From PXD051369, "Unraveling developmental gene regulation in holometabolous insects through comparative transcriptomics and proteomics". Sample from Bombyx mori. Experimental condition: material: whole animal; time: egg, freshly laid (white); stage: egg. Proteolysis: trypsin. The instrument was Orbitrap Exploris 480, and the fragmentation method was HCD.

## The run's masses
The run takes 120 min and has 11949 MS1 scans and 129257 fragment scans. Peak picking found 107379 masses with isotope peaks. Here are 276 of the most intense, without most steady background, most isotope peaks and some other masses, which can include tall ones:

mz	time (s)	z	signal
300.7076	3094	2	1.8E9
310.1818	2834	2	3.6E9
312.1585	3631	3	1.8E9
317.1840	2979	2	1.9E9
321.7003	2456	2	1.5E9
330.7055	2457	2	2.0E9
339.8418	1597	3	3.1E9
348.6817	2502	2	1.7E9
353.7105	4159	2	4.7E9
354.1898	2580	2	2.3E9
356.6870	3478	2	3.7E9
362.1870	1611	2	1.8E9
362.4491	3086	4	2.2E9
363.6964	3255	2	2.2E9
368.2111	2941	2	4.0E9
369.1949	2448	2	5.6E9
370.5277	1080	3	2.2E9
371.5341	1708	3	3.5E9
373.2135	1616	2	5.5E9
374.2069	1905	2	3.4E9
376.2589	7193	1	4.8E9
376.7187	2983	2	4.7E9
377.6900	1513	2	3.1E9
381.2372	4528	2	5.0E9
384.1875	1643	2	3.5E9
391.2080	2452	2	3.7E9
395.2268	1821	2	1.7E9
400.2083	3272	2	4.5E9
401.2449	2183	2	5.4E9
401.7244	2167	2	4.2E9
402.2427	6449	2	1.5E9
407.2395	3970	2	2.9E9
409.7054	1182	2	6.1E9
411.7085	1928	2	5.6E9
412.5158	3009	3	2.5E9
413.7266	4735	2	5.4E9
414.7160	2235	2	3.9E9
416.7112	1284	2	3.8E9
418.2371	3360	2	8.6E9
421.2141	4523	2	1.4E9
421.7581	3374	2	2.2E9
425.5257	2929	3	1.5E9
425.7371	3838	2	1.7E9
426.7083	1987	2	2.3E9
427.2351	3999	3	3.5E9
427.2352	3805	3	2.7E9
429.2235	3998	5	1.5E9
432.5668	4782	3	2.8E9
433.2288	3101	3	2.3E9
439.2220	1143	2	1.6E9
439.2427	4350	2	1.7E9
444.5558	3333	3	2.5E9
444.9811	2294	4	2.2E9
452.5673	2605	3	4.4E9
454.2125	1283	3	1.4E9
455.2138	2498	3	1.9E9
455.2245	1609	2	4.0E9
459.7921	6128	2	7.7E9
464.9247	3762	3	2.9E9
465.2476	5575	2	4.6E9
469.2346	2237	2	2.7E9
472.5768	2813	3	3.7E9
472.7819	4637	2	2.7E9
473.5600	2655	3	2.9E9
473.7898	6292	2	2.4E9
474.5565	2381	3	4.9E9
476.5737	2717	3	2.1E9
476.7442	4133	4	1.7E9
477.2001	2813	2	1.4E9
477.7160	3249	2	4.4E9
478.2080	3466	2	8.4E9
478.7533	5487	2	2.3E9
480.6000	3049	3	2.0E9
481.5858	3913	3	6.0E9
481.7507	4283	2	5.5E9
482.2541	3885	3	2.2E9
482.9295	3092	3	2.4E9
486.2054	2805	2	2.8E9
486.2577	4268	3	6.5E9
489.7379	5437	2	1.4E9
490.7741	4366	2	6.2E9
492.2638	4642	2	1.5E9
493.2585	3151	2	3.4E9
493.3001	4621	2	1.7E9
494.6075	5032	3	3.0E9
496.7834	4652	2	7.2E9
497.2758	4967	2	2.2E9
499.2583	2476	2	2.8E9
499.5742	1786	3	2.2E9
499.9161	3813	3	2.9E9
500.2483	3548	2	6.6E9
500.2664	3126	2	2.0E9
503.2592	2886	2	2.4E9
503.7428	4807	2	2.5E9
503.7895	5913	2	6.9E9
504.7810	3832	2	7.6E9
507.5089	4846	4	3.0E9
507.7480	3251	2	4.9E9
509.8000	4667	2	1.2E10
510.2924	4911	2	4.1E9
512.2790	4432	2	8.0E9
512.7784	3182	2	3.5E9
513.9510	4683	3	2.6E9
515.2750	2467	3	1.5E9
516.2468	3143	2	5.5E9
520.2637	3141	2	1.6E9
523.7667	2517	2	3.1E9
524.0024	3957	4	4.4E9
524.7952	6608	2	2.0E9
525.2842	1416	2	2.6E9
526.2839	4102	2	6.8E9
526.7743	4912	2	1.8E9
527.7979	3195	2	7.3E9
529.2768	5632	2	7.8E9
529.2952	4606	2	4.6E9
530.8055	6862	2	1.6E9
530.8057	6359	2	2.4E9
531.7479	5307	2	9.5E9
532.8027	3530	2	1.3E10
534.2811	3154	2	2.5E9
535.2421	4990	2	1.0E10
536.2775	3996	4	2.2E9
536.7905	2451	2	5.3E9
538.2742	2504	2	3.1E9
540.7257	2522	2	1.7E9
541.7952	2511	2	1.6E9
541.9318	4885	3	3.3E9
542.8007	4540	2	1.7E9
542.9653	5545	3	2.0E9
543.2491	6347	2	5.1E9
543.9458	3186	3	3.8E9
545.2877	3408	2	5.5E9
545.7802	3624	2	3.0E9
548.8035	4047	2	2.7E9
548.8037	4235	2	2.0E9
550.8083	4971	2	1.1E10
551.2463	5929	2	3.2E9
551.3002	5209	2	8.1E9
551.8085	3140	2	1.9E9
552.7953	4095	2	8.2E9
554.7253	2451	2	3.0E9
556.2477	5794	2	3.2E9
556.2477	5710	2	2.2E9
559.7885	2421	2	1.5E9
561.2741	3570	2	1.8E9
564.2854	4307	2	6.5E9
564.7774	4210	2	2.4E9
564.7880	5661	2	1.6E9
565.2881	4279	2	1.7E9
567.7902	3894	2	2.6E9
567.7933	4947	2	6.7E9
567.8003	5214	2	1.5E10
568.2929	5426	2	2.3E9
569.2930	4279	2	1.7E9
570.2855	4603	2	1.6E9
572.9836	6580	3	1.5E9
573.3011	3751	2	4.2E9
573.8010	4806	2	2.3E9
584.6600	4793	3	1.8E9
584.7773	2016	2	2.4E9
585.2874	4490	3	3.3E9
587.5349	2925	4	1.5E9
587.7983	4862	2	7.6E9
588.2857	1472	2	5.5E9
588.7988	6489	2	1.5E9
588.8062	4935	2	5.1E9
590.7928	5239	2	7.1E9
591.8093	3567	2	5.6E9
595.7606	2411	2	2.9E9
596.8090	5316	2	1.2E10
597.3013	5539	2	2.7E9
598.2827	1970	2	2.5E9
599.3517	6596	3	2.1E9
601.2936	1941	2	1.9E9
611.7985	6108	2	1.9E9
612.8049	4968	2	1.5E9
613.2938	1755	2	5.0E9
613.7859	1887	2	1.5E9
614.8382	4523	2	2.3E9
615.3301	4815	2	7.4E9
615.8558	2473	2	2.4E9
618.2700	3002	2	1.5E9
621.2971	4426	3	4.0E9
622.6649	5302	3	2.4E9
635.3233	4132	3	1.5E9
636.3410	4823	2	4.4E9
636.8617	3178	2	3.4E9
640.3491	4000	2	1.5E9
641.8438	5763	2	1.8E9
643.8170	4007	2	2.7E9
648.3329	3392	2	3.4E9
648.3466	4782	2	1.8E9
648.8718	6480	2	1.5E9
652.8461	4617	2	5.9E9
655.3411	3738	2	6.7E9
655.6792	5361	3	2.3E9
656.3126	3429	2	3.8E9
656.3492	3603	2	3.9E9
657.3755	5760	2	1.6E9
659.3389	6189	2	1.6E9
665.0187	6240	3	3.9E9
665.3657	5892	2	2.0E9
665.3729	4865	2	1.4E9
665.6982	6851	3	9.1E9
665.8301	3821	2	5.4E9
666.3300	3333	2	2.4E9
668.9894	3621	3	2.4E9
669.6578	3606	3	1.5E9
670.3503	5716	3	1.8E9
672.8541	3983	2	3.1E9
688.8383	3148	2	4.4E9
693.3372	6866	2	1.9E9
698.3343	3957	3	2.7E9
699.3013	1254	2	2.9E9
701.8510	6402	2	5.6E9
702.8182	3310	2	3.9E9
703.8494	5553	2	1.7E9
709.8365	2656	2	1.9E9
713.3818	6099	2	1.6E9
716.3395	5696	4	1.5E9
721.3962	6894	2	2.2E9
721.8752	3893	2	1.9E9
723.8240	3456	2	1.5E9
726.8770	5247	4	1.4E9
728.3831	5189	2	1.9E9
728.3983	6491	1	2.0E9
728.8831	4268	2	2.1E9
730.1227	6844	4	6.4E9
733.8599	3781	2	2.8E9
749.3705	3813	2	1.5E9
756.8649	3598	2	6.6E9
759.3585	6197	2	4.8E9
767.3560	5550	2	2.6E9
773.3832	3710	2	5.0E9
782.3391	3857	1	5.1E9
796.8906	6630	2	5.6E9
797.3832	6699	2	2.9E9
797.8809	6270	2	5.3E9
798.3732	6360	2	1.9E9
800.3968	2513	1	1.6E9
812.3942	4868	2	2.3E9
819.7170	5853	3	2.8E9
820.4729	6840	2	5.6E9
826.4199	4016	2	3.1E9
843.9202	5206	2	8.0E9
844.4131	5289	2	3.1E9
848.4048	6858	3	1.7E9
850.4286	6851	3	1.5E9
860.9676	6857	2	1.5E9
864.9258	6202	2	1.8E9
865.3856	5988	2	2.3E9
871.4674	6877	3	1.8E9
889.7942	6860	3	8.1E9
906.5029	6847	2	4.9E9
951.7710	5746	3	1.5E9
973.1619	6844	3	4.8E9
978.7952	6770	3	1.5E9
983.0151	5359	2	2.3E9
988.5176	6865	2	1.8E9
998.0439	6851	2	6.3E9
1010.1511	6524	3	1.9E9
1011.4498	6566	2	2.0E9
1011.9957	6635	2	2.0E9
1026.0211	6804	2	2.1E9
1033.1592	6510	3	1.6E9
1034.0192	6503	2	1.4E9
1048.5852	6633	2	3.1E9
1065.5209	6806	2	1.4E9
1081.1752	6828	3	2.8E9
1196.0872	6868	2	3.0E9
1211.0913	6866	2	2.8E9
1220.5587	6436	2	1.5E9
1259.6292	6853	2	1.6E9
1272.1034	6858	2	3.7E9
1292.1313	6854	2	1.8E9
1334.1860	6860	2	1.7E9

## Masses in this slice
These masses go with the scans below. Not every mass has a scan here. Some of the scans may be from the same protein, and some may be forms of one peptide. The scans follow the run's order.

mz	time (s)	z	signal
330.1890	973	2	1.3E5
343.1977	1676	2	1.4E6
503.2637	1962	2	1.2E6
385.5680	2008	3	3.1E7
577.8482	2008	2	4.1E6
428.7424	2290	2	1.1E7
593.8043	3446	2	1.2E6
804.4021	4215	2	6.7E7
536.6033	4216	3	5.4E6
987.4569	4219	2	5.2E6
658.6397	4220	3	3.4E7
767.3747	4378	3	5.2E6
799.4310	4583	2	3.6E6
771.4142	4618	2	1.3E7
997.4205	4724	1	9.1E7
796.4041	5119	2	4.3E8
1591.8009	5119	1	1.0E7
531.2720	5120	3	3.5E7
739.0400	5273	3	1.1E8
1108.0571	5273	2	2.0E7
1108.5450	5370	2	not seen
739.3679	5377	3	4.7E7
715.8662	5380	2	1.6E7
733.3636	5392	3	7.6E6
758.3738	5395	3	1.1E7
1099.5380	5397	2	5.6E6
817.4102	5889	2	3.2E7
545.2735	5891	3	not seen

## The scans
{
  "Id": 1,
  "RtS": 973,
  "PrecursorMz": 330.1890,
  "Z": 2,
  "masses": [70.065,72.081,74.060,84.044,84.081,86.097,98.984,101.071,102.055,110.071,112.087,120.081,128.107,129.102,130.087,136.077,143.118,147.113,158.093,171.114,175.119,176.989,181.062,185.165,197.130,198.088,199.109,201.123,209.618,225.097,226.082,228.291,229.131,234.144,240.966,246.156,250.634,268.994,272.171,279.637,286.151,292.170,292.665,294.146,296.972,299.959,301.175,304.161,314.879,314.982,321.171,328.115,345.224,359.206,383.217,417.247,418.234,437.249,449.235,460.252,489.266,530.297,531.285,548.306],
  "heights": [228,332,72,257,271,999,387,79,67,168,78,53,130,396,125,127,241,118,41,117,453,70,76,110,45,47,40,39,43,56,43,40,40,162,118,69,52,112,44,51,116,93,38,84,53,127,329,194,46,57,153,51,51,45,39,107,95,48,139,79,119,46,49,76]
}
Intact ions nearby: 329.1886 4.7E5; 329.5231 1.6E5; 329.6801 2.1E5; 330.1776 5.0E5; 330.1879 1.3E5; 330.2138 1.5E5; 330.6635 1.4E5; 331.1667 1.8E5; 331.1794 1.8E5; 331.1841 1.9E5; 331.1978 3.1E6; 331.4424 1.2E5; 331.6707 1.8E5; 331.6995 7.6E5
Candidate: AVAPSSK
Chance of being right: 0.80
From: Apolipophorin protein (I, G1UIS8), if the peptide is right
Interpreted peaks: 70.065 (Imm-P), 72.081 (Imm-V), 84.081 (Imm-K-NH3), 129.102 (y1-H2O), 130.087 (y1-NH3), 143.118 (a2), 147.113 (y1), 171.114 (b2), 209.618 (y4^2), 234.144 (y2), 321.171 (y3), 418.234 (y4), 489.266 (y5)

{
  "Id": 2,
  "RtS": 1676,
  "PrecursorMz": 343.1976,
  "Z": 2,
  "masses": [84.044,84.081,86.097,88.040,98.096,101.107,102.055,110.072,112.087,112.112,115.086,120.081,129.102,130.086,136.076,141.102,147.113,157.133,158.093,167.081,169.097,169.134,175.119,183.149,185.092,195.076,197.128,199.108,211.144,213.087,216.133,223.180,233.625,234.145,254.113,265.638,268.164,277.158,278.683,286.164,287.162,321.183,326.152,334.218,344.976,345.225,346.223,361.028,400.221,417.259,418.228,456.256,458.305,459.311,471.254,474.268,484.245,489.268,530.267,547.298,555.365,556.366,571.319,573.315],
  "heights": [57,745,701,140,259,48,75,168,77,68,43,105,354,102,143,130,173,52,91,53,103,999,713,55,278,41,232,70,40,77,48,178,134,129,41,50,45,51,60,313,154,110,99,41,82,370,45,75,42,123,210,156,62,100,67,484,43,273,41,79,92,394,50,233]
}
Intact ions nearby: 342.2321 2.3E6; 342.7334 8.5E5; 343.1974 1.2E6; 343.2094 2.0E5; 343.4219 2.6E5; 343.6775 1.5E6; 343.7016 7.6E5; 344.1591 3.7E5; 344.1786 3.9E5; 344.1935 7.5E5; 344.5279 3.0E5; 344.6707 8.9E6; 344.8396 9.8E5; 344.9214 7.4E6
Candidate: (+26.02)-AVAPSSK
Chance of being right: 0.85
From: Apolipophorin protein (I, G1UIS8)
Interpreted peaks: 84.081 (Imm-K-NH3), 101.107 (Imm-K), 129.102 (y1-H2O), 130.086 (y1-NH3), 147.113 (y1), 169.134 (a2), 197.128 (b2), 216.133 (y2-H2O), 234.145 (y2), 268.164 (b3), 321.183 (y3), 400.221 (y4-H2O), 418.228 (y4), 471.254 (y5-H2O), 489.268 (y5), 571.319 (y6-NH3)

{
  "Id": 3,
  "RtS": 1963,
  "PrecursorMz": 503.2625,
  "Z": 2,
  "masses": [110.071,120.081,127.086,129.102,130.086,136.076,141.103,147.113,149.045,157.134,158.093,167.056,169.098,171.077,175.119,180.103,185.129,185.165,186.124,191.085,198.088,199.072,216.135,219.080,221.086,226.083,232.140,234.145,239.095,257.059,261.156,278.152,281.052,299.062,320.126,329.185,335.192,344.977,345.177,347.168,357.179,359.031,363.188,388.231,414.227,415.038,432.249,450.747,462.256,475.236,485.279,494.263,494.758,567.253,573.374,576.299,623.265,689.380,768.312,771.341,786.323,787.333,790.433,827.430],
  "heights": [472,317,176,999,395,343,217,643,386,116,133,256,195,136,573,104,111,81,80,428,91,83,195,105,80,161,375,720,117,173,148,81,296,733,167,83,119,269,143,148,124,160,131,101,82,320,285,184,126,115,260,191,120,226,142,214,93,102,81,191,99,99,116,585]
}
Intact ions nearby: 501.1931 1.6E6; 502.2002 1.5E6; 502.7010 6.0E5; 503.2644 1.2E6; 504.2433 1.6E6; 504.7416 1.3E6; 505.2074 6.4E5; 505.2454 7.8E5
Candidate: QSTLNVESK
Chance of being right: 0.99
From: Apolipophorin protein (I, G1UIS8)
Interpreted peaks: 129.102 (y1-H2O), 130.086 (y1-NH3), 147.113 (y1), 198.088 (b2-H2O), 199.072 (b2-NH3), 216.135 (y2-H2O), 234.145 (y2), 329.185 (int TLN), 345.177 (y3-H2O), 363.188 (y3), 462.256 (y4), 494.263 (prec-H2O^2), 576.299 (y5), 689.380 (y6), 790.433 (y7)

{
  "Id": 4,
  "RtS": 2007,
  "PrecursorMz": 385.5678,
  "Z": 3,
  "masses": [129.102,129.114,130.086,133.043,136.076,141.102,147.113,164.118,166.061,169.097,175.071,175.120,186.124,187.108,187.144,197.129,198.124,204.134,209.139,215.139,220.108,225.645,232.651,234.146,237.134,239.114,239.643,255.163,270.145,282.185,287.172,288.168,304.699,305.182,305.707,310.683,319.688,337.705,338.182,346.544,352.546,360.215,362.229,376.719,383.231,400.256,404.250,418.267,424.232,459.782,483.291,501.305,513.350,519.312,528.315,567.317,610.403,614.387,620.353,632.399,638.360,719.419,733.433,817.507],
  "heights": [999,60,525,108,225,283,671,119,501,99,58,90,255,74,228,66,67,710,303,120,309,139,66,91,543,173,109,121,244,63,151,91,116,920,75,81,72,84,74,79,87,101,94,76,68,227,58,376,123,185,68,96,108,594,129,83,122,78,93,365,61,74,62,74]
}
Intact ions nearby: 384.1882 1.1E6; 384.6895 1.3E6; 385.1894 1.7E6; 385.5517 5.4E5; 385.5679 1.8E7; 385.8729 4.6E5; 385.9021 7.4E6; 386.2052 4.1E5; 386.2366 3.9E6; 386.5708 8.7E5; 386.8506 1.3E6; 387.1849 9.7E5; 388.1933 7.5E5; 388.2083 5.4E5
Candidate: VHTK(+57.02)LTLTGK
Chance of being right: 0.90
From: Apolipophorin protein (I, G1UIS8)
Interpreted peaks: 129.102 (y1-H2O), 130.086 (y1-NH3), 147.113 (y1), 186.124 (y2-H2O), 187.108 (y2-NH3), 187.144 (int LT-CO), 197.129 (int LT-H2O), 204.134 (y2), 209.139 (a2), 215.139 (int LT), 237.134 (b2), 239.114 (int HT), 287.172 (y3-H2O), 305.182 (y3), 338.182 (b3), 352.546 (y9^3), 360.215 (b6-H2O^2), 400.256 (y4-H2O), 418.267 (y4), 424.232 (int HTK(+57.02)), 459.782 (y8^2), 501.305 (y5-H2O), 519.312 (y5), 528.315 (y9^2), 614.387 (y6-H2O), 632.399 (y6), 719.419 (b6-H2O), 817.507 (y7)

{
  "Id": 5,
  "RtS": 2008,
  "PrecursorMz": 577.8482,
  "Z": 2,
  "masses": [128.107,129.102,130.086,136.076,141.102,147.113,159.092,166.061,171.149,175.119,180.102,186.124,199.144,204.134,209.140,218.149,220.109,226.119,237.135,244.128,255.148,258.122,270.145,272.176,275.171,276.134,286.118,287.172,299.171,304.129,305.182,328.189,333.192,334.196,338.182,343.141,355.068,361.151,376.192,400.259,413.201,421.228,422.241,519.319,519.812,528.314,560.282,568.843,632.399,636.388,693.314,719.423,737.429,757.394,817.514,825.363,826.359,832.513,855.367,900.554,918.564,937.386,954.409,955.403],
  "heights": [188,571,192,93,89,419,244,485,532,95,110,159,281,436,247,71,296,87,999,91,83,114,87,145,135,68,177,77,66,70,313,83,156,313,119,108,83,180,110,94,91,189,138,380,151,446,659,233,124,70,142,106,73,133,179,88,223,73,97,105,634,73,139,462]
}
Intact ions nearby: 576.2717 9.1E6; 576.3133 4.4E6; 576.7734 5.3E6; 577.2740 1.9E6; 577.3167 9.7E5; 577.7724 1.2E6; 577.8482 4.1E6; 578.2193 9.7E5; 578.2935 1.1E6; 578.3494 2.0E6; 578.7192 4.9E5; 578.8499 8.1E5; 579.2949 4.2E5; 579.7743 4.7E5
The same neutral mass as scan 4, at another charge and at about the same time. Recurring here: scan 4's b3, y1, y2, y3, y5, y6, y7 and y9^2.
Candidate: VHTK(+57.02)LTLTGK
Chance of being right: 0.90
From: Apolipophorin protein (I, G1UIS8)
Interpreted peaks: 129.102 (y1-H2O), 130.086 (y1-NH3), 147.113 (y1), 186.124 (y2-H2O), 204.134 (y2), 209.140 (a2), 237.135 (b2), 287.172 (y3-H2O), 305.182 (y3), 338.182 (b3), 400.259 (y4-H2O), 519.319 (y5), 528.314 (y9^2), 568.843 (prec-H2O^2), 632.399 (y6), 636.388 (b5), 719.423 (b6-H2O), 737.429 (b6), 817.514 (y7), 900.554 (y8-H2O), 918.564 (y8)

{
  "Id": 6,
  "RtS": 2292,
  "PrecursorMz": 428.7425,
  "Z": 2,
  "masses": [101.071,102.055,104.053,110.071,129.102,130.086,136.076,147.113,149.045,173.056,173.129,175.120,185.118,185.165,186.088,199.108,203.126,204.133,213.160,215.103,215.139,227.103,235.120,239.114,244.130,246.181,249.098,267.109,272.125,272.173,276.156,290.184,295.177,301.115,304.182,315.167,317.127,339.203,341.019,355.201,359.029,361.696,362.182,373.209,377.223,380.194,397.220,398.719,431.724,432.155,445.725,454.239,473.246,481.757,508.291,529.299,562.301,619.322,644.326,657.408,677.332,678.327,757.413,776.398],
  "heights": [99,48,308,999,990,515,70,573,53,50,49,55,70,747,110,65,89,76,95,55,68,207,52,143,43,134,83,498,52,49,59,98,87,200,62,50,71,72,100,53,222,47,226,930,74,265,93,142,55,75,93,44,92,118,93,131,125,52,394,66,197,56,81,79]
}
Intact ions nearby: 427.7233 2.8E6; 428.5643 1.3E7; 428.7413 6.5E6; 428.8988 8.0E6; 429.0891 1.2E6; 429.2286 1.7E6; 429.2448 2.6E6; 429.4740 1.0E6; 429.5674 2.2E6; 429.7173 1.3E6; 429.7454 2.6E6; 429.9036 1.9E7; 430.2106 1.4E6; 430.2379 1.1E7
Candidate: VIN(+0.98)GVPEK
Chance of being right: 0.99
From: Apolipophorin protein (I, G1UIS8)
Interpreted peaks: 102.055 (Imm-E), 129.102 (y1-H2O), 130.086 (y1-NH3), 147.113 (y1), 185.165 (a2), 213.160 (b2), 272.125 (int N(+0.98)GV), 276.156 (y2), 355.201 (y3-H2O), 373.209 (y3), 529.299 (y5), 644.326 (y6), 757.413 (y7)

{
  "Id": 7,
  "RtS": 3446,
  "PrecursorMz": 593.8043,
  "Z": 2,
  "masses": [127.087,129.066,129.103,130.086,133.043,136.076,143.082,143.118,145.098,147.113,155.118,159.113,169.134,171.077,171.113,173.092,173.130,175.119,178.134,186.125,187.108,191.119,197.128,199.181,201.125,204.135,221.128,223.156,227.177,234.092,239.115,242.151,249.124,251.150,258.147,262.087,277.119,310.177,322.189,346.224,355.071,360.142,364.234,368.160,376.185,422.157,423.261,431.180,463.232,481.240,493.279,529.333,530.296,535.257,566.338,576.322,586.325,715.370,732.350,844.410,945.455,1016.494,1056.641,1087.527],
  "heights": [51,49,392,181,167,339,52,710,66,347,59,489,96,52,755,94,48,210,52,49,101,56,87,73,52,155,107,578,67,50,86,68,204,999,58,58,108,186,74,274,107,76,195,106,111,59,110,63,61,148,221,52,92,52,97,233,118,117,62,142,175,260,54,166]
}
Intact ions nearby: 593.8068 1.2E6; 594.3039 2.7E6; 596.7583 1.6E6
Candidate: VAATEEYLYK
Chance of being right: 0.99
From: Apolipophorin protein (I, G1UIS8)
Interpreted peaks: 129.103 (y1-H2O), 130.086 (y1-NH3), 136.076 (Imm-Y), 143.118 (a2), 147.113 (y1), 171.113 (b2), 242.151 (b3), 310.177 (y2), 360.142 (int TEE), 422.157 (int EEY), 423.261 (y3), 431.180 (int ATEE), 586.325 (y4), 715.370 (y5), 844.410 (y6), 945.455 (y7), 1016.494 (y8), 1087.527 (y9)

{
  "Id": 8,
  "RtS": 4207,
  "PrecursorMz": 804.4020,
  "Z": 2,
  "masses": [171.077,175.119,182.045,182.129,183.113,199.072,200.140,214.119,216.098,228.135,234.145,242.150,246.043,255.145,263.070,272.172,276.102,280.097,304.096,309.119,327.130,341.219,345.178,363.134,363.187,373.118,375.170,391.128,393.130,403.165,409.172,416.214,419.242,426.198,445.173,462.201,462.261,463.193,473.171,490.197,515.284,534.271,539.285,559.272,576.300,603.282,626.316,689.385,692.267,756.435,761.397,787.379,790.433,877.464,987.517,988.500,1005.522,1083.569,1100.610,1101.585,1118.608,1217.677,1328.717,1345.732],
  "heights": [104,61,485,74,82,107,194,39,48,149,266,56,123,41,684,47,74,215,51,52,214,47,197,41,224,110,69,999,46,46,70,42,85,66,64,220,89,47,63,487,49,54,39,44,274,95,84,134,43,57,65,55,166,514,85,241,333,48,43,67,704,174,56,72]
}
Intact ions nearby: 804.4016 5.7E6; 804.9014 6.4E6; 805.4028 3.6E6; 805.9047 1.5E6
Against scan 3, this peptide measures about 602.28 Da heavier. Shared peaks include that scan's y2, y3, y4, y5, y6 and y7.
Candidate: DM(+15.99)QVLQSTLNVESK
Chance of being right: 0.99
From: Apolipophorin protein (I, G1UIS8)
Interpreted peaks: 199.072 (b2-CH4SO), 200.140 (int QV-CO), 214.119 (int NV), 216.098 (int QS), 228.135 (int QV), 234.145 (y2), 242.150 (int LQ), 263.070 (b2), 276.102 (int M(+15.99)Q), 327.130 (b3-CH4SO), 341.219 (int QVL), 345.178 (y3-H2O), 363.134 (a3), 363.187 (y3), 373.118 (b3-H2O), 375.170 (int M(+15.99)QV), 391.128 (b3), 416.214 (int STLN), 426.198 (b4-CH4SO), 462.201 (a4), 462.261 (y4), 473.171 (b4-NH3), 490.197 (b4), 539.285 (b5-CH4SO), 559.272 (y5-NH3), 576.300 (y5), 603.282 (b5), 689.385 (y6), 790.433 (y7), 877.464 (y8), 987.517 (y9-H2O), 988.500 (y9-NH3), 1005.522 (y9), 1101.585 (y10-NH3), 1118.608 (y10), 1217.677 (y11), 1328.717 (y12-NH3), 1345.732 (y12)

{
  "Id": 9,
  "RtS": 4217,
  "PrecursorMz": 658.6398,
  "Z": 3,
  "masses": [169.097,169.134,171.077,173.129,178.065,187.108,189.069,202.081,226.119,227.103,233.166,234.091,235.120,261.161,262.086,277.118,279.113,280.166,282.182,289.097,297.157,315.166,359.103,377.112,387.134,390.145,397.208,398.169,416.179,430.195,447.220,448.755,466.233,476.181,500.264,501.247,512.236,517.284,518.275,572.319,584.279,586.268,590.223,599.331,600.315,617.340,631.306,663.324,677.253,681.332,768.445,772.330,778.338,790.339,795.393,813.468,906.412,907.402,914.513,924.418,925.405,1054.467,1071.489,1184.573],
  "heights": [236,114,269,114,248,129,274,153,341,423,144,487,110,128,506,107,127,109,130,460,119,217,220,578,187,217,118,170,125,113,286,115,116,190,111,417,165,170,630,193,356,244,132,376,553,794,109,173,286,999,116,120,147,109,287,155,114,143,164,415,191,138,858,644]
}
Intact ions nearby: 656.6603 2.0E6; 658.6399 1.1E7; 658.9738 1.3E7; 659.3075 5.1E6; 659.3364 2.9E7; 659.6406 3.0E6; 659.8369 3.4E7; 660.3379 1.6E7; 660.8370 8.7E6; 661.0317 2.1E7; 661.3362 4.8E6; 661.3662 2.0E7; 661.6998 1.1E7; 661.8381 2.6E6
Candidate: C(+57.02)TDVNSIIFENPHNGEK
Chance of being right: 0.99
From: Apolipophorin protein (I, G1UIS8)
Interpreted peaks: 202.081 (int NS), 233.166 (int IF-CO), 234.091 (a2), 235.120 (int PH), 261.161 (int IF), 262.086 (b2), 277.118 (int FE), 315.166 (y3-H2O), 359.103 (b3-H2O), 377.112 (b3), 416.179 (int DVNS), 430.195 (y4-NH3), 447.220 (y4), 476.181 (b4), 584.279 (y5), 590.223 (b5), 663.324 (y6-H2O), 677.253 (b6), 681.332 (y6), 772.330 (b7-H2O), 790.339 (b7), 906.412 (y8-H2O), 924.418 (y8), 1054.467 (y9-NH3), 1071.489 (y9), 1184.573 (y10)

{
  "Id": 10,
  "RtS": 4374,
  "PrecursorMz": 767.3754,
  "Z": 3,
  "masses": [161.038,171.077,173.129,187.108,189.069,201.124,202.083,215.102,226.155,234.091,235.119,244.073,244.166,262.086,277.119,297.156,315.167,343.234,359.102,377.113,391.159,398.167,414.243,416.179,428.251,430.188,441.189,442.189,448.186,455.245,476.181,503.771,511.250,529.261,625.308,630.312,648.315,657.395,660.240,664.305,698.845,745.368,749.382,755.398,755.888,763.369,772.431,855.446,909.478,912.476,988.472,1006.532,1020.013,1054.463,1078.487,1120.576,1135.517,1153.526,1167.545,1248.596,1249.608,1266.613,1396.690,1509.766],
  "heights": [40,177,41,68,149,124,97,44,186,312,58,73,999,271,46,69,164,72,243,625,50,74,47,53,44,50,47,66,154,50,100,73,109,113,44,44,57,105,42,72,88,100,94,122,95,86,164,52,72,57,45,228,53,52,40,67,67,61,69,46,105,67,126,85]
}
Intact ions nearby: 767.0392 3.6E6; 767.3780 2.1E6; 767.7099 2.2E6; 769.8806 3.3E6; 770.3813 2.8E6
Candidate: C(+57.02)TDVNSIIFENPHN(+0.98)GEKVPK at M+1
Chance of being right: 0.90
From: Apolipophorin protein (I, G1UIS8)
Interpreted peaks: 173.129 (int SI-CO), 187.108 (int DV-CO), 201.124 (int SI), 202.083 (int NS), 215.102 (int DV), 226.155 (y2-H2O), 234.091 (a2), 235.119 (int PH), 244.073 (b2-H2O), 244.166 (y2), 262.086 (b2), 277.119 (int FE), 297.156 (int NSI-H2O), 315.167 (int NSI), 343.234 (y3), 359.102 (b3-H2O), 377.113 (b3), 391.159 (int FEN), 416.179 (int DVNS), 428.251 (int NSII), 448.186 (a4), 455.245 (y8^2), 476.181 (b4), 503.771 (y9^2), 625.308 (y11^2), 657.395 (y6), 660.240 (b6-NH3), 664.305 (int PHN(+0.98)GEK), 698.845 (y12^2), 755.398 (y13^2), 772.431 (y7), 855.446 (y15^2), 909.478 (y8), 912.476 (y16^2), 1006.532 (y9), 1120.576 (y10), 1249.608 (y11), 1396.690 (y12), 1509.766 (y13)

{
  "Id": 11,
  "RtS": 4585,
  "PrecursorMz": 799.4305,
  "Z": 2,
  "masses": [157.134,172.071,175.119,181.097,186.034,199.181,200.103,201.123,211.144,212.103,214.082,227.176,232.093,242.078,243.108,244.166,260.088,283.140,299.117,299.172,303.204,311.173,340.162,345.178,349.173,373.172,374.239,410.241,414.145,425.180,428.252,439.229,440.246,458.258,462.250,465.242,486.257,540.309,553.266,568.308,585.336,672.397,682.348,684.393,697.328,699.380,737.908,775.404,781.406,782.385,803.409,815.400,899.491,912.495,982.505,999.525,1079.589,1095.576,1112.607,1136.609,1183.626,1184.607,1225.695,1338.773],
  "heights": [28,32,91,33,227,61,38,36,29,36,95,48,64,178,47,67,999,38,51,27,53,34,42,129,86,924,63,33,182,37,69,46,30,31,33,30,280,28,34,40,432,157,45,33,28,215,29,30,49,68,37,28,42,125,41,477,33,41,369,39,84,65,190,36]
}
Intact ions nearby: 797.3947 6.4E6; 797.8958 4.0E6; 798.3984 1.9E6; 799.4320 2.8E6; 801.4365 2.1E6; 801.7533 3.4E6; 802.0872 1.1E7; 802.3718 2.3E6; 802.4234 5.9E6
Candidate: (+57.02)-SDIIISNVNPNAGVK
Chance of being right: 0.70
From: Apolipophorin protein (I, G1UIS8), if the peptide is right
Interpreted peaks: 199.181 (int II-CO), 201.123 (int IS), 212.103 (int NP), 227.176 (int II), 232.093 (a2), 242.078 (b2-H2O), 243.108 (int NAG), 260.088 (b2), 283.140 (int PNA), 303.204 (y3), 311.173 (int VNP), 340.162 (int PNAG), 345.178 (a3), 373.172 (b3), 374.239 (y4), 428.252 (int IISN), 439.229 (int PNAGV), 486.257 (b4), 568.308 (y6-NH3), 585.336 (y6), 682.348 (y7-NH3), 699.380 (y7), 899.491 (b8), 912.495 (y9), 982.505 (y10-NH3), 999.525 (y10), 1095.576 (y11-NH3), 1112.607 (y11), 1225.695 (y12), 1338.773 (y13)

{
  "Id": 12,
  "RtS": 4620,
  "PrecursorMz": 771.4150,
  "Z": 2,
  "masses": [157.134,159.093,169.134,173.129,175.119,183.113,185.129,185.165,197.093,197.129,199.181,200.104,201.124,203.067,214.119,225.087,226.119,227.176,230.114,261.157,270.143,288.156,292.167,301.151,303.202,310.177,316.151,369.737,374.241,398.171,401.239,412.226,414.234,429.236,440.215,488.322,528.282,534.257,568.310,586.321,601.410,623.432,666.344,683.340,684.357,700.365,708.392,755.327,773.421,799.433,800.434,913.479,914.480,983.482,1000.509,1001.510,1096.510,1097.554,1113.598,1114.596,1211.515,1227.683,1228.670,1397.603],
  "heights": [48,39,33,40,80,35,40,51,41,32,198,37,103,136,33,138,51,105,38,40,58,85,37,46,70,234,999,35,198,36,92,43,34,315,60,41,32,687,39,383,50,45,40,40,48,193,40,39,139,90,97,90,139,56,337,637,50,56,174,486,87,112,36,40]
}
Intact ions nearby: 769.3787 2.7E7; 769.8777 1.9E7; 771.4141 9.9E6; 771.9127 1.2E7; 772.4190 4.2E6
Candidate: SDIIISNVNPN(+0.98)AGVK
Chance of being right: 0.98
From: Apolipophorin protein (I, G1UIS8)
Interpreted peaks: 203.067 (b2), 288.156 (a3), 301.151 (int SNV), 303.202 (y3), 316.151 (b3), 374.241 (y4), 398.171 (int NPN(+0.98)A), 401.239 (a4), 414.234 (int ISNV), 429.236 (b4), 440.215 (int PN(+0.98)AGV), 586.321 (y6), 683.340 (y7-NH3), 700.365 (y7), 799.433 (y8), 913.479 (y9), 983.482 (y10-NH3), 1000.509 (y10), 1113.598 (y11)

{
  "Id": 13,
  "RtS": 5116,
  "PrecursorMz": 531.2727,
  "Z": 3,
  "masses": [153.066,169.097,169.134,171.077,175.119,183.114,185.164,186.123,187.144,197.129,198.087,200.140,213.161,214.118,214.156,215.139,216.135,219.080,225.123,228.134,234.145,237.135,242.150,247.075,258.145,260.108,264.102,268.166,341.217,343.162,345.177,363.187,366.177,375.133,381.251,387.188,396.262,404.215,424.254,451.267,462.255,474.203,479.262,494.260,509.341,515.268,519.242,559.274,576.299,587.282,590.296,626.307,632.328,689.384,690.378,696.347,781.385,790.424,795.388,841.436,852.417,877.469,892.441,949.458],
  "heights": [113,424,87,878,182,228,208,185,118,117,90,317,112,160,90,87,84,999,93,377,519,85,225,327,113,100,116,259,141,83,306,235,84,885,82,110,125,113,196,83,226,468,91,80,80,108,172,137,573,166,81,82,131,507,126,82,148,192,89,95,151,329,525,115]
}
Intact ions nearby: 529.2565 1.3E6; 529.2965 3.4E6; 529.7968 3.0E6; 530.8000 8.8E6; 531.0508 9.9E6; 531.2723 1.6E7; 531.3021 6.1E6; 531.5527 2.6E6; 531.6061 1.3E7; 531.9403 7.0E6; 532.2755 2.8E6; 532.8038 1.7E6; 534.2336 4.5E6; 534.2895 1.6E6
Compared with scan 8, this peptide measures about 15.99 Da lighter. Shared peaks include scan 8's y2, y3, y4, y5, y6, y7 and y8. Moved by the same mass: that scan's b2 to 247.075, b3 to 375.133, b4 to 474.203, b5 to 587.282.
Candidate: DMQVLQSTLNVESK
Chance of being right: 0.99
From: Apolipophorin protein (I, G1UIS8)
Interpreted peaks: 185.164 (int VL-CO), 186.123 (int NV-CO), 187.144 (int TL-CO), 197.129 (int TL-H2O), 200.140 (int QV-CO), 213.161 (int VL), 214.118 (int NV), 214.156 (int LQ-CO), 215.139 (int TL), 216.135 (y2-H2O), 219.080 (a2), 228.134 (int QV), 234.145 (y2), 242.150 (int LQ), 247.075 (b2), 260.108 (int MQ), 341.217 (int QVL), 343.162 (int NVE), 345.177 (y3-H2O), 363.187 (y3), 375.133 (b3), 462.255 (y4), 474.203 (b4), 494.260 (y9-H2O^2), 559.274 (y5-NH3), 576.299 (y5), 587.282 (b5), 689.384 (y6), 790.424 (y7), 877.469 (y8)

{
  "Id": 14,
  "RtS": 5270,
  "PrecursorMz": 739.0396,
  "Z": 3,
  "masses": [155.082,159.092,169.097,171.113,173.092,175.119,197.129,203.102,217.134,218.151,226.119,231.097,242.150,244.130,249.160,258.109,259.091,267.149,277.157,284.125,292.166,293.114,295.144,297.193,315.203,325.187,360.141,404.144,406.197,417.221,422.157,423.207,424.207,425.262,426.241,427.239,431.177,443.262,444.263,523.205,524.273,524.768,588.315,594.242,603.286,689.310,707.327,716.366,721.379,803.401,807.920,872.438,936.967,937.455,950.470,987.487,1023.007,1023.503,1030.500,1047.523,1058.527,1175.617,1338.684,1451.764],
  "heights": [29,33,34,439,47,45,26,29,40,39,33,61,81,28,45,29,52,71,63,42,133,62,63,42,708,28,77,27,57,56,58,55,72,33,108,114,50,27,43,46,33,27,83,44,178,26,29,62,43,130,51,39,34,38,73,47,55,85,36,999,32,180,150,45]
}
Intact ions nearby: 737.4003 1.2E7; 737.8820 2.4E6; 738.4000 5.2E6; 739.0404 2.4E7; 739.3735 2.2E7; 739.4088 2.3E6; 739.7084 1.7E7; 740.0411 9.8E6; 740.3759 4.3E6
Against scan 7, the neutral mass is about 1028.50 Da heavier. The peaks in common include that scan's b2 and b3. Moved by the same mass: that scan's y1 to 1175.617 (y11 here), y2 to 1338.684 (y12 here), y3 to 1451.764 (y13 here).
Candidate: VAATEEYLYKPFSIGENGAR
Chance of being right: 0.99
From: Apolipophorin protein (I, G1UIS8)
Interpreted peaks: 155.082 (int AT-H2O), 171.113 (b2), 173.092 (int AT), 175.119 (y1), 203.102 (int TE-CO), 226.119 (int AAT-H2O), 231.097 (int TE), 242.150 (b3), 244.130 (int AAT), 249.160 (int YL-CO), 259.091 (int EE), 277.157 (int YL), 292.166 (int YK), 293.114 (int EY), 325.187 (b4-H2O), 360.141 (int TEE), 404.144 (int EEY-H2O), 406.197 (int EYL), 417.221 (y4), 422.157 (int EEY), 431.177 (int ATEE), 523.205 (int TEEY), 588.315 (y11^2), 603.286 (y6), 716.366 (y7), 803.401 (y8), 807.920 (y14^2), 872.438 (y15^2), 936.967 (y16^2), 950.470 (y9), 987.487 (y17^2), 1023.007 (y18^2), 1023.503 (y18^2+i), 1030.500 (y10-NH3), 1047.523 (y10), 1058.527 (y19^2), 1175.617 (y11), 1338.684 (y12), 1451.764 (y13)

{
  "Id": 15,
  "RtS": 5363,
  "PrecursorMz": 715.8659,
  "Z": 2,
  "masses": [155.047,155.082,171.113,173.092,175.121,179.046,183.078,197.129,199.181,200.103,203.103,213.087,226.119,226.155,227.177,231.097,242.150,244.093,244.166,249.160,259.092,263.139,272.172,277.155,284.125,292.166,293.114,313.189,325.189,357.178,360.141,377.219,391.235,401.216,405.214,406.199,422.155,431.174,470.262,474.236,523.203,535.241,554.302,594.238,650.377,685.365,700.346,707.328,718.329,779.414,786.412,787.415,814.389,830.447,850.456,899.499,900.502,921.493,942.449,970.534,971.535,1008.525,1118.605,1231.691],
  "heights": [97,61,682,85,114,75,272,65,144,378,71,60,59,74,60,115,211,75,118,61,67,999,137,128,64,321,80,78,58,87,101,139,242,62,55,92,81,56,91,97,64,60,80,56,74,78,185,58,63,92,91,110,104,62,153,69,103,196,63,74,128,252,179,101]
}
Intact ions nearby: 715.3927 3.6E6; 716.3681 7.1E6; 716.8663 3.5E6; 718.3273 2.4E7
Compared with scan 7, the neutral mass is about 244.12 Da heavier. Recurring here: scan 7's b2 and b3. Shifted by that mass: that scan's y1 to 391.235 (y3 here), y2 to 554.302 (y4 here), y4 to 830.447 (y6 here).
Candidate: VAATEEYLYKPF
Chance of being right: 0.99
From: Apolipophorin protein (I, G1UIS8)
Interpreted peaks: 171.113 (b2), 242.150 (b3), 263.139 (y2), 325.189 (b4-H2O), 360.141 (int TEE), 391.235 (y3), 406.199 (int EYL), 422.155 (int EEY), 523.203 (int TEEY), 535.241 (int EEYL), 554.302 (y4), 830.447 (y6)

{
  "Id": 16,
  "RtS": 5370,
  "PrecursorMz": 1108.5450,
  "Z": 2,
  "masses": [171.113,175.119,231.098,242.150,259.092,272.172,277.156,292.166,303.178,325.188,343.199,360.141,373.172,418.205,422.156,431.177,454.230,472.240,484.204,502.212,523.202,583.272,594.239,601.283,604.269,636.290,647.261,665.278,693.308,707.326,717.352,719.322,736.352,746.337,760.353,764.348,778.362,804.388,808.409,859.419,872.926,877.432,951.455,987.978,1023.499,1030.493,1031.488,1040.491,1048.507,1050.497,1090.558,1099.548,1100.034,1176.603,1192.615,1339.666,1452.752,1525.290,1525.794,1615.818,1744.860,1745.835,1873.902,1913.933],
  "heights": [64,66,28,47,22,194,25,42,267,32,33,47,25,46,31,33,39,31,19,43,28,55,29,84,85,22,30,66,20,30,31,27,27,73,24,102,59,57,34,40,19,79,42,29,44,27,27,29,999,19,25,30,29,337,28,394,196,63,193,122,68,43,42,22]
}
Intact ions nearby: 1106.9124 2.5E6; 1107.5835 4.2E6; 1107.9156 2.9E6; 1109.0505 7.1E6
Relative to scan 14, the neutral mass is about 0.98 Da heavier. The peaks in common include scan 14's b2, b3 and y1. Moved by the same mass: that scan's y4 to 418.205, y6 to 604.269, y7 to 717.352, y8 to 804.388, y9 to 951.455.
Candidate: VAATEEYLYKPFSIGEN(+0.98)GAR
Chance of being right: 0.99
From: Apolipophorin protein (I, G1UIS8)
Interpreted peaks: 171.113 (b2), 175.119 (y1), 231.098 (int TE), 242.150 (b3), 259.092 (int EE), 277.156 (int YL), 292.166 (int YK), 303.178 (y3), 325.188 (b4-H2O), 343.199 (b4), 360.141 (int TEE), 373.172 (int AATE), 418.205 (y4), 422.156 (int EEY), 431.177 (int ATEE), 454.230 (b5-H2O), 472.240 (b5), 523.202 (int TEEY), 583.272 (b6-H2O), 601.283 (b6), 604.269 (y6), 717.352 (y7), 736.352 (a7), 746.337 (b7-H2O), 764.348 (b7), 804.388 (y8), 808.409 (y14^2), 859.419 (b8-H2O), 872.926 (y15^2), 877.432 (b8), 951.455 (y9), 987.978 (y17^2), 1023.499 (y18^2), 1030.493 (y10-H2O), 1031.488 (y10-NH3), 1040.491 (b9), 1048.507 (y10), 1050.497 (y19-NH3^2), 1099.548 (prec-H2O^2), 1100.034 (prec-NH3^2), 1176.603 (y11), 1339.666 (y12), 1452.752 (y13), 1615.818 (y14), 1744.860 (y15), 1873.902 (y16), 1913.933 (b17)

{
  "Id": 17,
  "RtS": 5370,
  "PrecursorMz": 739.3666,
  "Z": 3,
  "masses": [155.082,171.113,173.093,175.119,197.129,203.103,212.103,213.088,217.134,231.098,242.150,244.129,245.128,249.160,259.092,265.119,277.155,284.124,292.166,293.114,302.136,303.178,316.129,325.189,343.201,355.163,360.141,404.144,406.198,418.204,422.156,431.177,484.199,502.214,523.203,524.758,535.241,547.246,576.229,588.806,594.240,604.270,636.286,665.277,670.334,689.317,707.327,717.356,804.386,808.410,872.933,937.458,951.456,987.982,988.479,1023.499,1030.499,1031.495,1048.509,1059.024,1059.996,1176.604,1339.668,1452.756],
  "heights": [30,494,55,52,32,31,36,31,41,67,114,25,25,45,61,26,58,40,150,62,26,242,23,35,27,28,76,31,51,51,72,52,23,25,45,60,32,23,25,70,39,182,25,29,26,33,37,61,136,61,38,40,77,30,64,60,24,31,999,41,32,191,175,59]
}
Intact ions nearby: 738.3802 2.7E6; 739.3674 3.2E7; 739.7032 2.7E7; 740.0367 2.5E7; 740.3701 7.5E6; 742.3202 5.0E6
The same neutral mass as scan 16, in a different charge state and at about the same time. Recurring here: that scan's y10, y11, y12, y13, y14^2, y15^2, y17^2 and y18^2.
Candidate: VAATEEYLYKPFSIGEN(+0.98)GAR
Chance of being right: 0.99
From: Apolipophorin protein (I, G1UIS8)
Interpreted peaks: 155.082 (int AT-H2O), 171.113 (b2), 173.093 (int AT), 175.119 (y1), 203.103 (int TE-CO), 213.088 (int TE-H2O), 217.134 (int PF-CO), 231.098 (int TE), 242.150 (b3), 244.129 (int AAT), 245.128 (int PF), 249.160 (int YL-CO), 259.092 (int EE), 265.119 (y5-H2O^2), 277.155 (int YL), 284.124 (int ATE-H2O), 292.166 (int YK), 293.114 (int EY), 302.136 (int ATE), 303.178 (y3), 325.189 (b4-H2O), 343.201 (b4), 360.141 (int TEE), 404.144 (int EEY-H2O), 406.198 (int EYL), 418.204 (y4), 422.156 (int EEY), 431.177 (int ATEE), 523.203 (int TEEY), 524.758 (y10^2), 535.241 (int EEYL), 547.246 (y5), 588.806 (y11^2), 604.270 (y6), 670.334 (y12^2), 717.356 (y7), 804.386 (y8), 808.410 (y14^2), 872.933 (y15^2), 937.458 (y16^2), 951.456 (y9), 987.982 (y17^2), 988.479 (y17^2+i), 1023.499 (y18^2), 1030.499 (y10-H2O), 1048.509 (y10), 1059.024 (y19^2), 1176.604 (y11), 1339.668 (y12), 1452.756 (y13)

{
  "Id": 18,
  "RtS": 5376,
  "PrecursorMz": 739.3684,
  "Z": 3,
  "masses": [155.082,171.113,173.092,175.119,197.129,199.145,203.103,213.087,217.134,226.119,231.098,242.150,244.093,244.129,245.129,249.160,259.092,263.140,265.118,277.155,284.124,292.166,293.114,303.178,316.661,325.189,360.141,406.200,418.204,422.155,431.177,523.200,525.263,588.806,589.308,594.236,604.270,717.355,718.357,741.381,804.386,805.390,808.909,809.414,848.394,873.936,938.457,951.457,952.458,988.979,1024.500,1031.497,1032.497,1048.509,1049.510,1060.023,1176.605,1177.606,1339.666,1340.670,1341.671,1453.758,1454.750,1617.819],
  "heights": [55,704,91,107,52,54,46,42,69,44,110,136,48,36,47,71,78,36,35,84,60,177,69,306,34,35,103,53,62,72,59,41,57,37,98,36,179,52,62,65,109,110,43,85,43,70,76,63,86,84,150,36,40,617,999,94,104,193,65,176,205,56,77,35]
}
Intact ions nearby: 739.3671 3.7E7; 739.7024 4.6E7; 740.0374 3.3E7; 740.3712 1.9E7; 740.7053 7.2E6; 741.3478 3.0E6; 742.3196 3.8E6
Same precursor as scan 17 and at about the same time. The peaks in common include scan 17's y6, y7, y8, y9, y10, y11, y11^2 and y12.
Candidate: VAATEEYLYKPFSIGEN(+0.98)GAR
Chance of being right: 0.99
From: Apolipophorin protein (I, G1UIS8)
Interpreted peaks: 171.113 (b2), 175.119 (y1), 226.119 (int AAT-H2O), 242.150 (b3), 244.093 (int N(+0.98)GA), 244.129 (int AAT), 303.178 (y3), 325.189 (b4-H2O), 360.141 (int TEE), 406.200 (int EYL), 418.204 (y4), 422.155 (int EEY), 431.177 (int ATEE), 588.806 (y11^2), 604.270 (y6), 717.355 (y7), 804.386 (y8), 805.390 (y8+i), 951.457 (y9), 1048.509 (y10), 1176.605 (y11), 1339.666 (y12)

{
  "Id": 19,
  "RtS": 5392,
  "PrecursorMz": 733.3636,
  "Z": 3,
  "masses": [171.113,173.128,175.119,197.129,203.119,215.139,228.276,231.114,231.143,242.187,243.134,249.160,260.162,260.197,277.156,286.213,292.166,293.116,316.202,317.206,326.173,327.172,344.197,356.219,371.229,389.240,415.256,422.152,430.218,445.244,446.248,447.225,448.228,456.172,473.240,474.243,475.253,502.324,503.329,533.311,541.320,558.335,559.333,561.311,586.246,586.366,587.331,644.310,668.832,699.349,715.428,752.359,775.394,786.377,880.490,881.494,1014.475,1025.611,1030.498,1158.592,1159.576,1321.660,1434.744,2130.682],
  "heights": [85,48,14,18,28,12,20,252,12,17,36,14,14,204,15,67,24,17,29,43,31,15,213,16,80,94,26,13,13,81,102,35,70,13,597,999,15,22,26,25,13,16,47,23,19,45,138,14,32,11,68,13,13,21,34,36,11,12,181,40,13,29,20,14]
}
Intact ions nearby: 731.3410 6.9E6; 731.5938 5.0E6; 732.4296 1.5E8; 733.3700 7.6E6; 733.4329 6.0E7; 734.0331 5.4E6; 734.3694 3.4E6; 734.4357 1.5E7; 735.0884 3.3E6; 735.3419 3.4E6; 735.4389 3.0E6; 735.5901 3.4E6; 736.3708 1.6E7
Candidate: VAATEEYLYKPFSIGEN(-17.03)GAR
Chance of being right: 0.35
From: Apolipophorin protein (I, G1UIS8), if the peptide is right
Interpreted peaks: 171.113 (b2), 175.119 (y1), 699.349 (y7), 786.377 (y8), 1030.498 (y10), 1158.592 (y11), 1321.660 (y12), 1434.744 (y13)

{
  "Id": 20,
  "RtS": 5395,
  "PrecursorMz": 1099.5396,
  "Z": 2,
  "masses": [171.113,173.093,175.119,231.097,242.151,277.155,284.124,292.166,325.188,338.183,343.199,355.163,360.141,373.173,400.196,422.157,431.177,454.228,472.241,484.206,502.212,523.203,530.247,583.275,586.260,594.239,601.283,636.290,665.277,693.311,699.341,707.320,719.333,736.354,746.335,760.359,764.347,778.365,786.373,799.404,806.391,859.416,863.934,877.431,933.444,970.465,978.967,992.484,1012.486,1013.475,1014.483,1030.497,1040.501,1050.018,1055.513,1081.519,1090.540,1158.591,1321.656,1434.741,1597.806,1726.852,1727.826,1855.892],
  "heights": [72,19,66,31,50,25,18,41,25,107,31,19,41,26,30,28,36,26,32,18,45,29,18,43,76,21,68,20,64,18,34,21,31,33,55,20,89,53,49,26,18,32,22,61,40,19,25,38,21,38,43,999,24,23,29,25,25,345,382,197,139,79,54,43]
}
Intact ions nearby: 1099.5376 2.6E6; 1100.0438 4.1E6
Against scan 14, the neutral mass is about 17.03 Da lighter. Recurring here: scan 14's b2, b3 and y1. Moved by the same mass: scan 14's y4 to 400.196, y6 to 586.260, y7 to 699.341, y8 to 786.373, y9 to 933.444.
Candidate: VAATEEYLYKPFSIGEN(-17.03)GAR
Chance of being right: 0.70
From: Apolipophorin protein (I, G1UIS8), if the peptide is right
Interpreted peaks: 171.113 (b2), 173.093 (int AT), 175.119 (y1), 231.097 (int TE), 242.151 (b3), 277.155 (int YL), 292.166 (int YK), 325.188 (b4-H2O), 343.199 (b4), 360.141 (int TEE), 373.173 (int AATE), 400.196 (y4), 422.157 (int EEY), 431.177 (int ATEE), 454.228 (b5-H2O), 472.241 (b5), 523.203 (int TEEY), 583.275 (b6-H2O), 586.260 (y6), 601.283 (b6), 699.341 (y7), 736.354 (a7), 746.335 (b7-H2O), 764.347 (b7), 786.373 (y8), 799.404 (y14^2), 859.416 (b8-H2O), 863.934 (y15^2), 877.431 (b8), 933.444 (y9), 970.465 (y17-NH3^2), 978.967 (y17^2), 1012.486 (b19^2), 1013.475 (y10-NH3), 1014.483 (y18^2), 1030.497 (y10), 1040.501 (b9), 1050.018 (y19^2), 1090.540 (prec-H2O^2), 1158.591 (y11), 1321.656 (y12), 1434.741 (y13), 1597.806 (y14), 1726.852 (y15), 1855.892 (y16)

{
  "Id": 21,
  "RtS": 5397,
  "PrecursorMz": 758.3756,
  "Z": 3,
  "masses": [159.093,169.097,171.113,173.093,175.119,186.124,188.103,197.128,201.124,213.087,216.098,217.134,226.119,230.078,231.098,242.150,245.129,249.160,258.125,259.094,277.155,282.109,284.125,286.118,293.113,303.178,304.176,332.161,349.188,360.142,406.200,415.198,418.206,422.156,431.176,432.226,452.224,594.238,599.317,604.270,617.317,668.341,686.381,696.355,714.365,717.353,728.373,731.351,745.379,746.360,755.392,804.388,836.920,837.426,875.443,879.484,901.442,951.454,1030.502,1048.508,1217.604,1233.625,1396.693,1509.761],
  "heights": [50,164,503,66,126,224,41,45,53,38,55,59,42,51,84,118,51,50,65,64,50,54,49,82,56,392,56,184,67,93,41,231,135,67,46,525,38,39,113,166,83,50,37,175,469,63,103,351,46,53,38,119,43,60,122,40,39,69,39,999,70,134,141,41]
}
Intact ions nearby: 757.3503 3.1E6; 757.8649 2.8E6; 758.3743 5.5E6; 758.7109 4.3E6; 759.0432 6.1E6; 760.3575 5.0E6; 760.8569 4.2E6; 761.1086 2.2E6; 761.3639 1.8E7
Candidate: VAATEEYLYK(+58.01)PFSIGENGAR
Chance of being right: 0.30
From: Apolipophorin protein (I, G1UIS8), if the peptide is right
Interpreted peaks: 171.113 (b2), 175.119 (y1), 242.150 (b3), 303.178 (y3), 332.161 (int PFS), 360.142 (int TEE), 406.200 (int EYL), 422.156 (int EEY), 431.176 (int ATEE), 617.317 (y11^2), 755.392 (y13^2), 836.920 (y14^2), 837.426 (y14^2+i), 901.442 (y15^2), 1030.502 (y10-NH3), 1233.625 (y11), 1396.693 (y12), 1509.761 (y13)

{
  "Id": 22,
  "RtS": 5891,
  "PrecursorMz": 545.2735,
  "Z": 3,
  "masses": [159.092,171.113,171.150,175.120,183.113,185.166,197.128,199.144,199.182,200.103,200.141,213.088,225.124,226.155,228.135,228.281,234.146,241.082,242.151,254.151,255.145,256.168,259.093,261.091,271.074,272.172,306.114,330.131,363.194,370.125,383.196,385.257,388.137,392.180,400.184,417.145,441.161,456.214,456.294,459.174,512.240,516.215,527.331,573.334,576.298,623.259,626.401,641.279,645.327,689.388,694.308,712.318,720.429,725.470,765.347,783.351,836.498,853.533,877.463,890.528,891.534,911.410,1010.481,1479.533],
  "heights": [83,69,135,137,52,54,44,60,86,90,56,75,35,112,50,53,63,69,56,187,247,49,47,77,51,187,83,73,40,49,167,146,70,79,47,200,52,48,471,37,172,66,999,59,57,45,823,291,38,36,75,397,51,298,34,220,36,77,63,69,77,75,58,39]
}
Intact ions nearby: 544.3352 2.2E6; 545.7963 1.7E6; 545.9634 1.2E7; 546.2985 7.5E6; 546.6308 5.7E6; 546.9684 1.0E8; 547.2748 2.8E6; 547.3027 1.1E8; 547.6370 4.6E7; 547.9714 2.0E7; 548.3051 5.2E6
Candidate: (+42.01)-DMQVLQSTLNVESK
Chance of being right: 0.40
From: Apolipophorin protein (I, G1UIS8), if the peptide is right
Interpreted peaks: 234.146 (y2), 261.091 (a2), 271.074 (b2-H2O), 363.194 (y3), 417.145 (b3), 516.215 (b4), 576.298 (y5), 689.388 (y6), 877.463 (y8)

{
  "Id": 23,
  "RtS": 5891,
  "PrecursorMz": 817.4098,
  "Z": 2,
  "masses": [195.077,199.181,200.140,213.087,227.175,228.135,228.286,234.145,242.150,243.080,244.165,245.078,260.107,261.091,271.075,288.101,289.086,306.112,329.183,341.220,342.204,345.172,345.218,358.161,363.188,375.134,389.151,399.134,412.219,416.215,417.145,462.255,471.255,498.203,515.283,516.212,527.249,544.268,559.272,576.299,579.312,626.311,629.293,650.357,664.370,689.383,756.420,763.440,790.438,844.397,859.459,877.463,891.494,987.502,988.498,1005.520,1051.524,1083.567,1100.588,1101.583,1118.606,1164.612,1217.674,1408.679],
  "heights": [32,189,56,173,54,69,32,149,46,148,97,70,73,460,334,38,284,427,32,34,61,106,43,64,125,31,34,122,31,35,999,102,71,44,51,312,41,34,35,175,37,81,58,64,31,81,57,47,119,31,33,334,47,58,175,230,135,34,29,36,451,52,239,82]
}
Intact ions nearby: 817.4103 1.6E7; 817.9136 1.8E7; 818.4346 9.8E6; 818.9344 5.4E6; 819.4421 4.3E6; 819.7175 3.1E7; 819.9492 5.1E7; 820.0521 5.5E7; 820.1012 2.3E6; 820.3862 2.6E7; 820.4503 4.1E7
Relative to scan 8, this peptide measures about 26.02 Da heavier. The peaks in common include that scan's y4, y5, y6, y7, y8, y9, y10 and y11. Shifted by that mass: scan 8's b2 to 289.086, b3 to 417.145, b4 to 516.212, b5 to 629.293.
Candidate: (+26.02)-DM(+15.99)QVLQSTLNVESK
Chance of being right: 0.85
From: Apolipophorin protein (I, G1UIS8)
Interpreted peaks: 200.140 (int QV-CO), 228.135 (int QV), 234.145 (y2), 242.150 (int LQ), 261.091 (a2), 271.075 (b2-H2O), 289.086 (b2), 329.183 (int LQS), 341.220 (int QVL), 363.188 (y3), 389.151 (a3), 399.134 (b3-H2O), 416.215 (int STLN), 417.145 (b3), 462.255 (y4), 498.203 (b4-H2O), 516.212 (b4), 559.272 (y5-NH3), 576.299 (y5), 629.293 (b5), 664.370 (y12-H2O^2), 689.383 (y6), 790.438 (y7), 859.459 (y8-H2O), 877.463 (y8), 987.502 (y9-H2O), 988.498 (y9-NH3), 1005.520 (y9), 1100.588 (y10-H2O), 1101.583 (y10-NH3), 1118.606 (y10), 1217.674 (y11)

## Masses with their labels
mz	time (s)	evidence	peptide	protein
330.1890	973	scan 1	AVAPSSK (uncertain)	I, if the peptide is right
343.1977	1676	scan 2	(+26.02)-AVAPSSK	I
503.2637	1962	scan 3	QSTLNVESK	I
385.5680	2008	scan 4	VHTK(+57.02)LTLTGK	I
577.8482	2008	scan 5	VHTK(+57.02)LTLTGK	I
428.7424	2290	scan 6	VIN(+0.98)GVPEK	I
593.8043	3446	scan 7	VAATEEYLYK	I
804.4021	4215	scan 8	DM(+15.99)QVLQSTLNVESK	I
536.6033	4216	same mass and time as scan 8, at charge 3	DM(+15.99)QVLQSTLNVESK	I
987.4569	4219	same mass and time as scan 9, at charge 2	C(+57.02)TDVNSIIFENPHNGEK	I
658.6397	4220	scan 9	C(+57.02)TDVNSIIFENPHNGEK	I
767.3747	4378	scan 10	C(+57.02)TDVNSIIFENPHN(+0.98)GEKVPK at M+1	I
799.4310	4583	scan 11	(+57.02)-SDIIISNVNPNAGVK (uncertain)	I, if the peptide is right
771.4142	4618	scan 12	SDIIISNVNPN(+0.98)AGVK	I
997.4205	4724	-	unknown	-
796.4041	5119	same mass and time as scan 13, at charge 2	DMQVLQSTLNVESK	I
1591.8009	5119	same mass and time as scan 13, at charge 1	DMQVLQSTLNVESK	I
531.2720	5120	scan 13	DMQVLQSTLNVESK	I
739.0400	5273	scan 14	VAATEEYLYKPFSIGENGAR	I
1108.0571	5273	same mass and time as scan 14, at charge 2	VAATEEYLYKPFSIGENGAR	I
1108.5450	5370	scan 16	VAATEEYLYKPFSIGEN(+0.98)GAR	I
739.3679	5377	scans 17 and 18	VAATEEYLYKPFSIGEN(+0.98)GAR	I
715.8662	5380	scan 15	VAATEEYLYKPF	I
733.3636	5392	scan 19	VAATEEYLYKPFSIGEN(-17.03)GAR (only a guess)	I, if the peptide is right
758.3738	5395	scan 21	VAATEEYLYK(+58.01)PFSIGENGAR (only a guess)	I, if the peptide is right
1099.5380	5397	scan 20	VAATEEYLYKPFSIGEN(-17.03)GAR (uncertain)	I, if the peptide is right
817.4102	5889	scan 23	(+26.02)-DM(+15.99)QVLQSTLNVESK	I
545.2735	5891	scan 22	(+42.01)-DMQVLQSTLNVESK (only a guess)	I, if the peptide is right

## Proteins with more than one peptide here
- Scans 2, 3, 4, 5, 6, 7, 8, 9, 10, 12, 13, 14, 15, 16, 17, 18 and 23: 11 peptides of Apolipophorin protein (I, G1UIS8). These scans cover residues 192-248, 251-260 and 263-289 of its 3317 residues. Scans 1, 11, 19, 20, 21 and 22 may belong here too.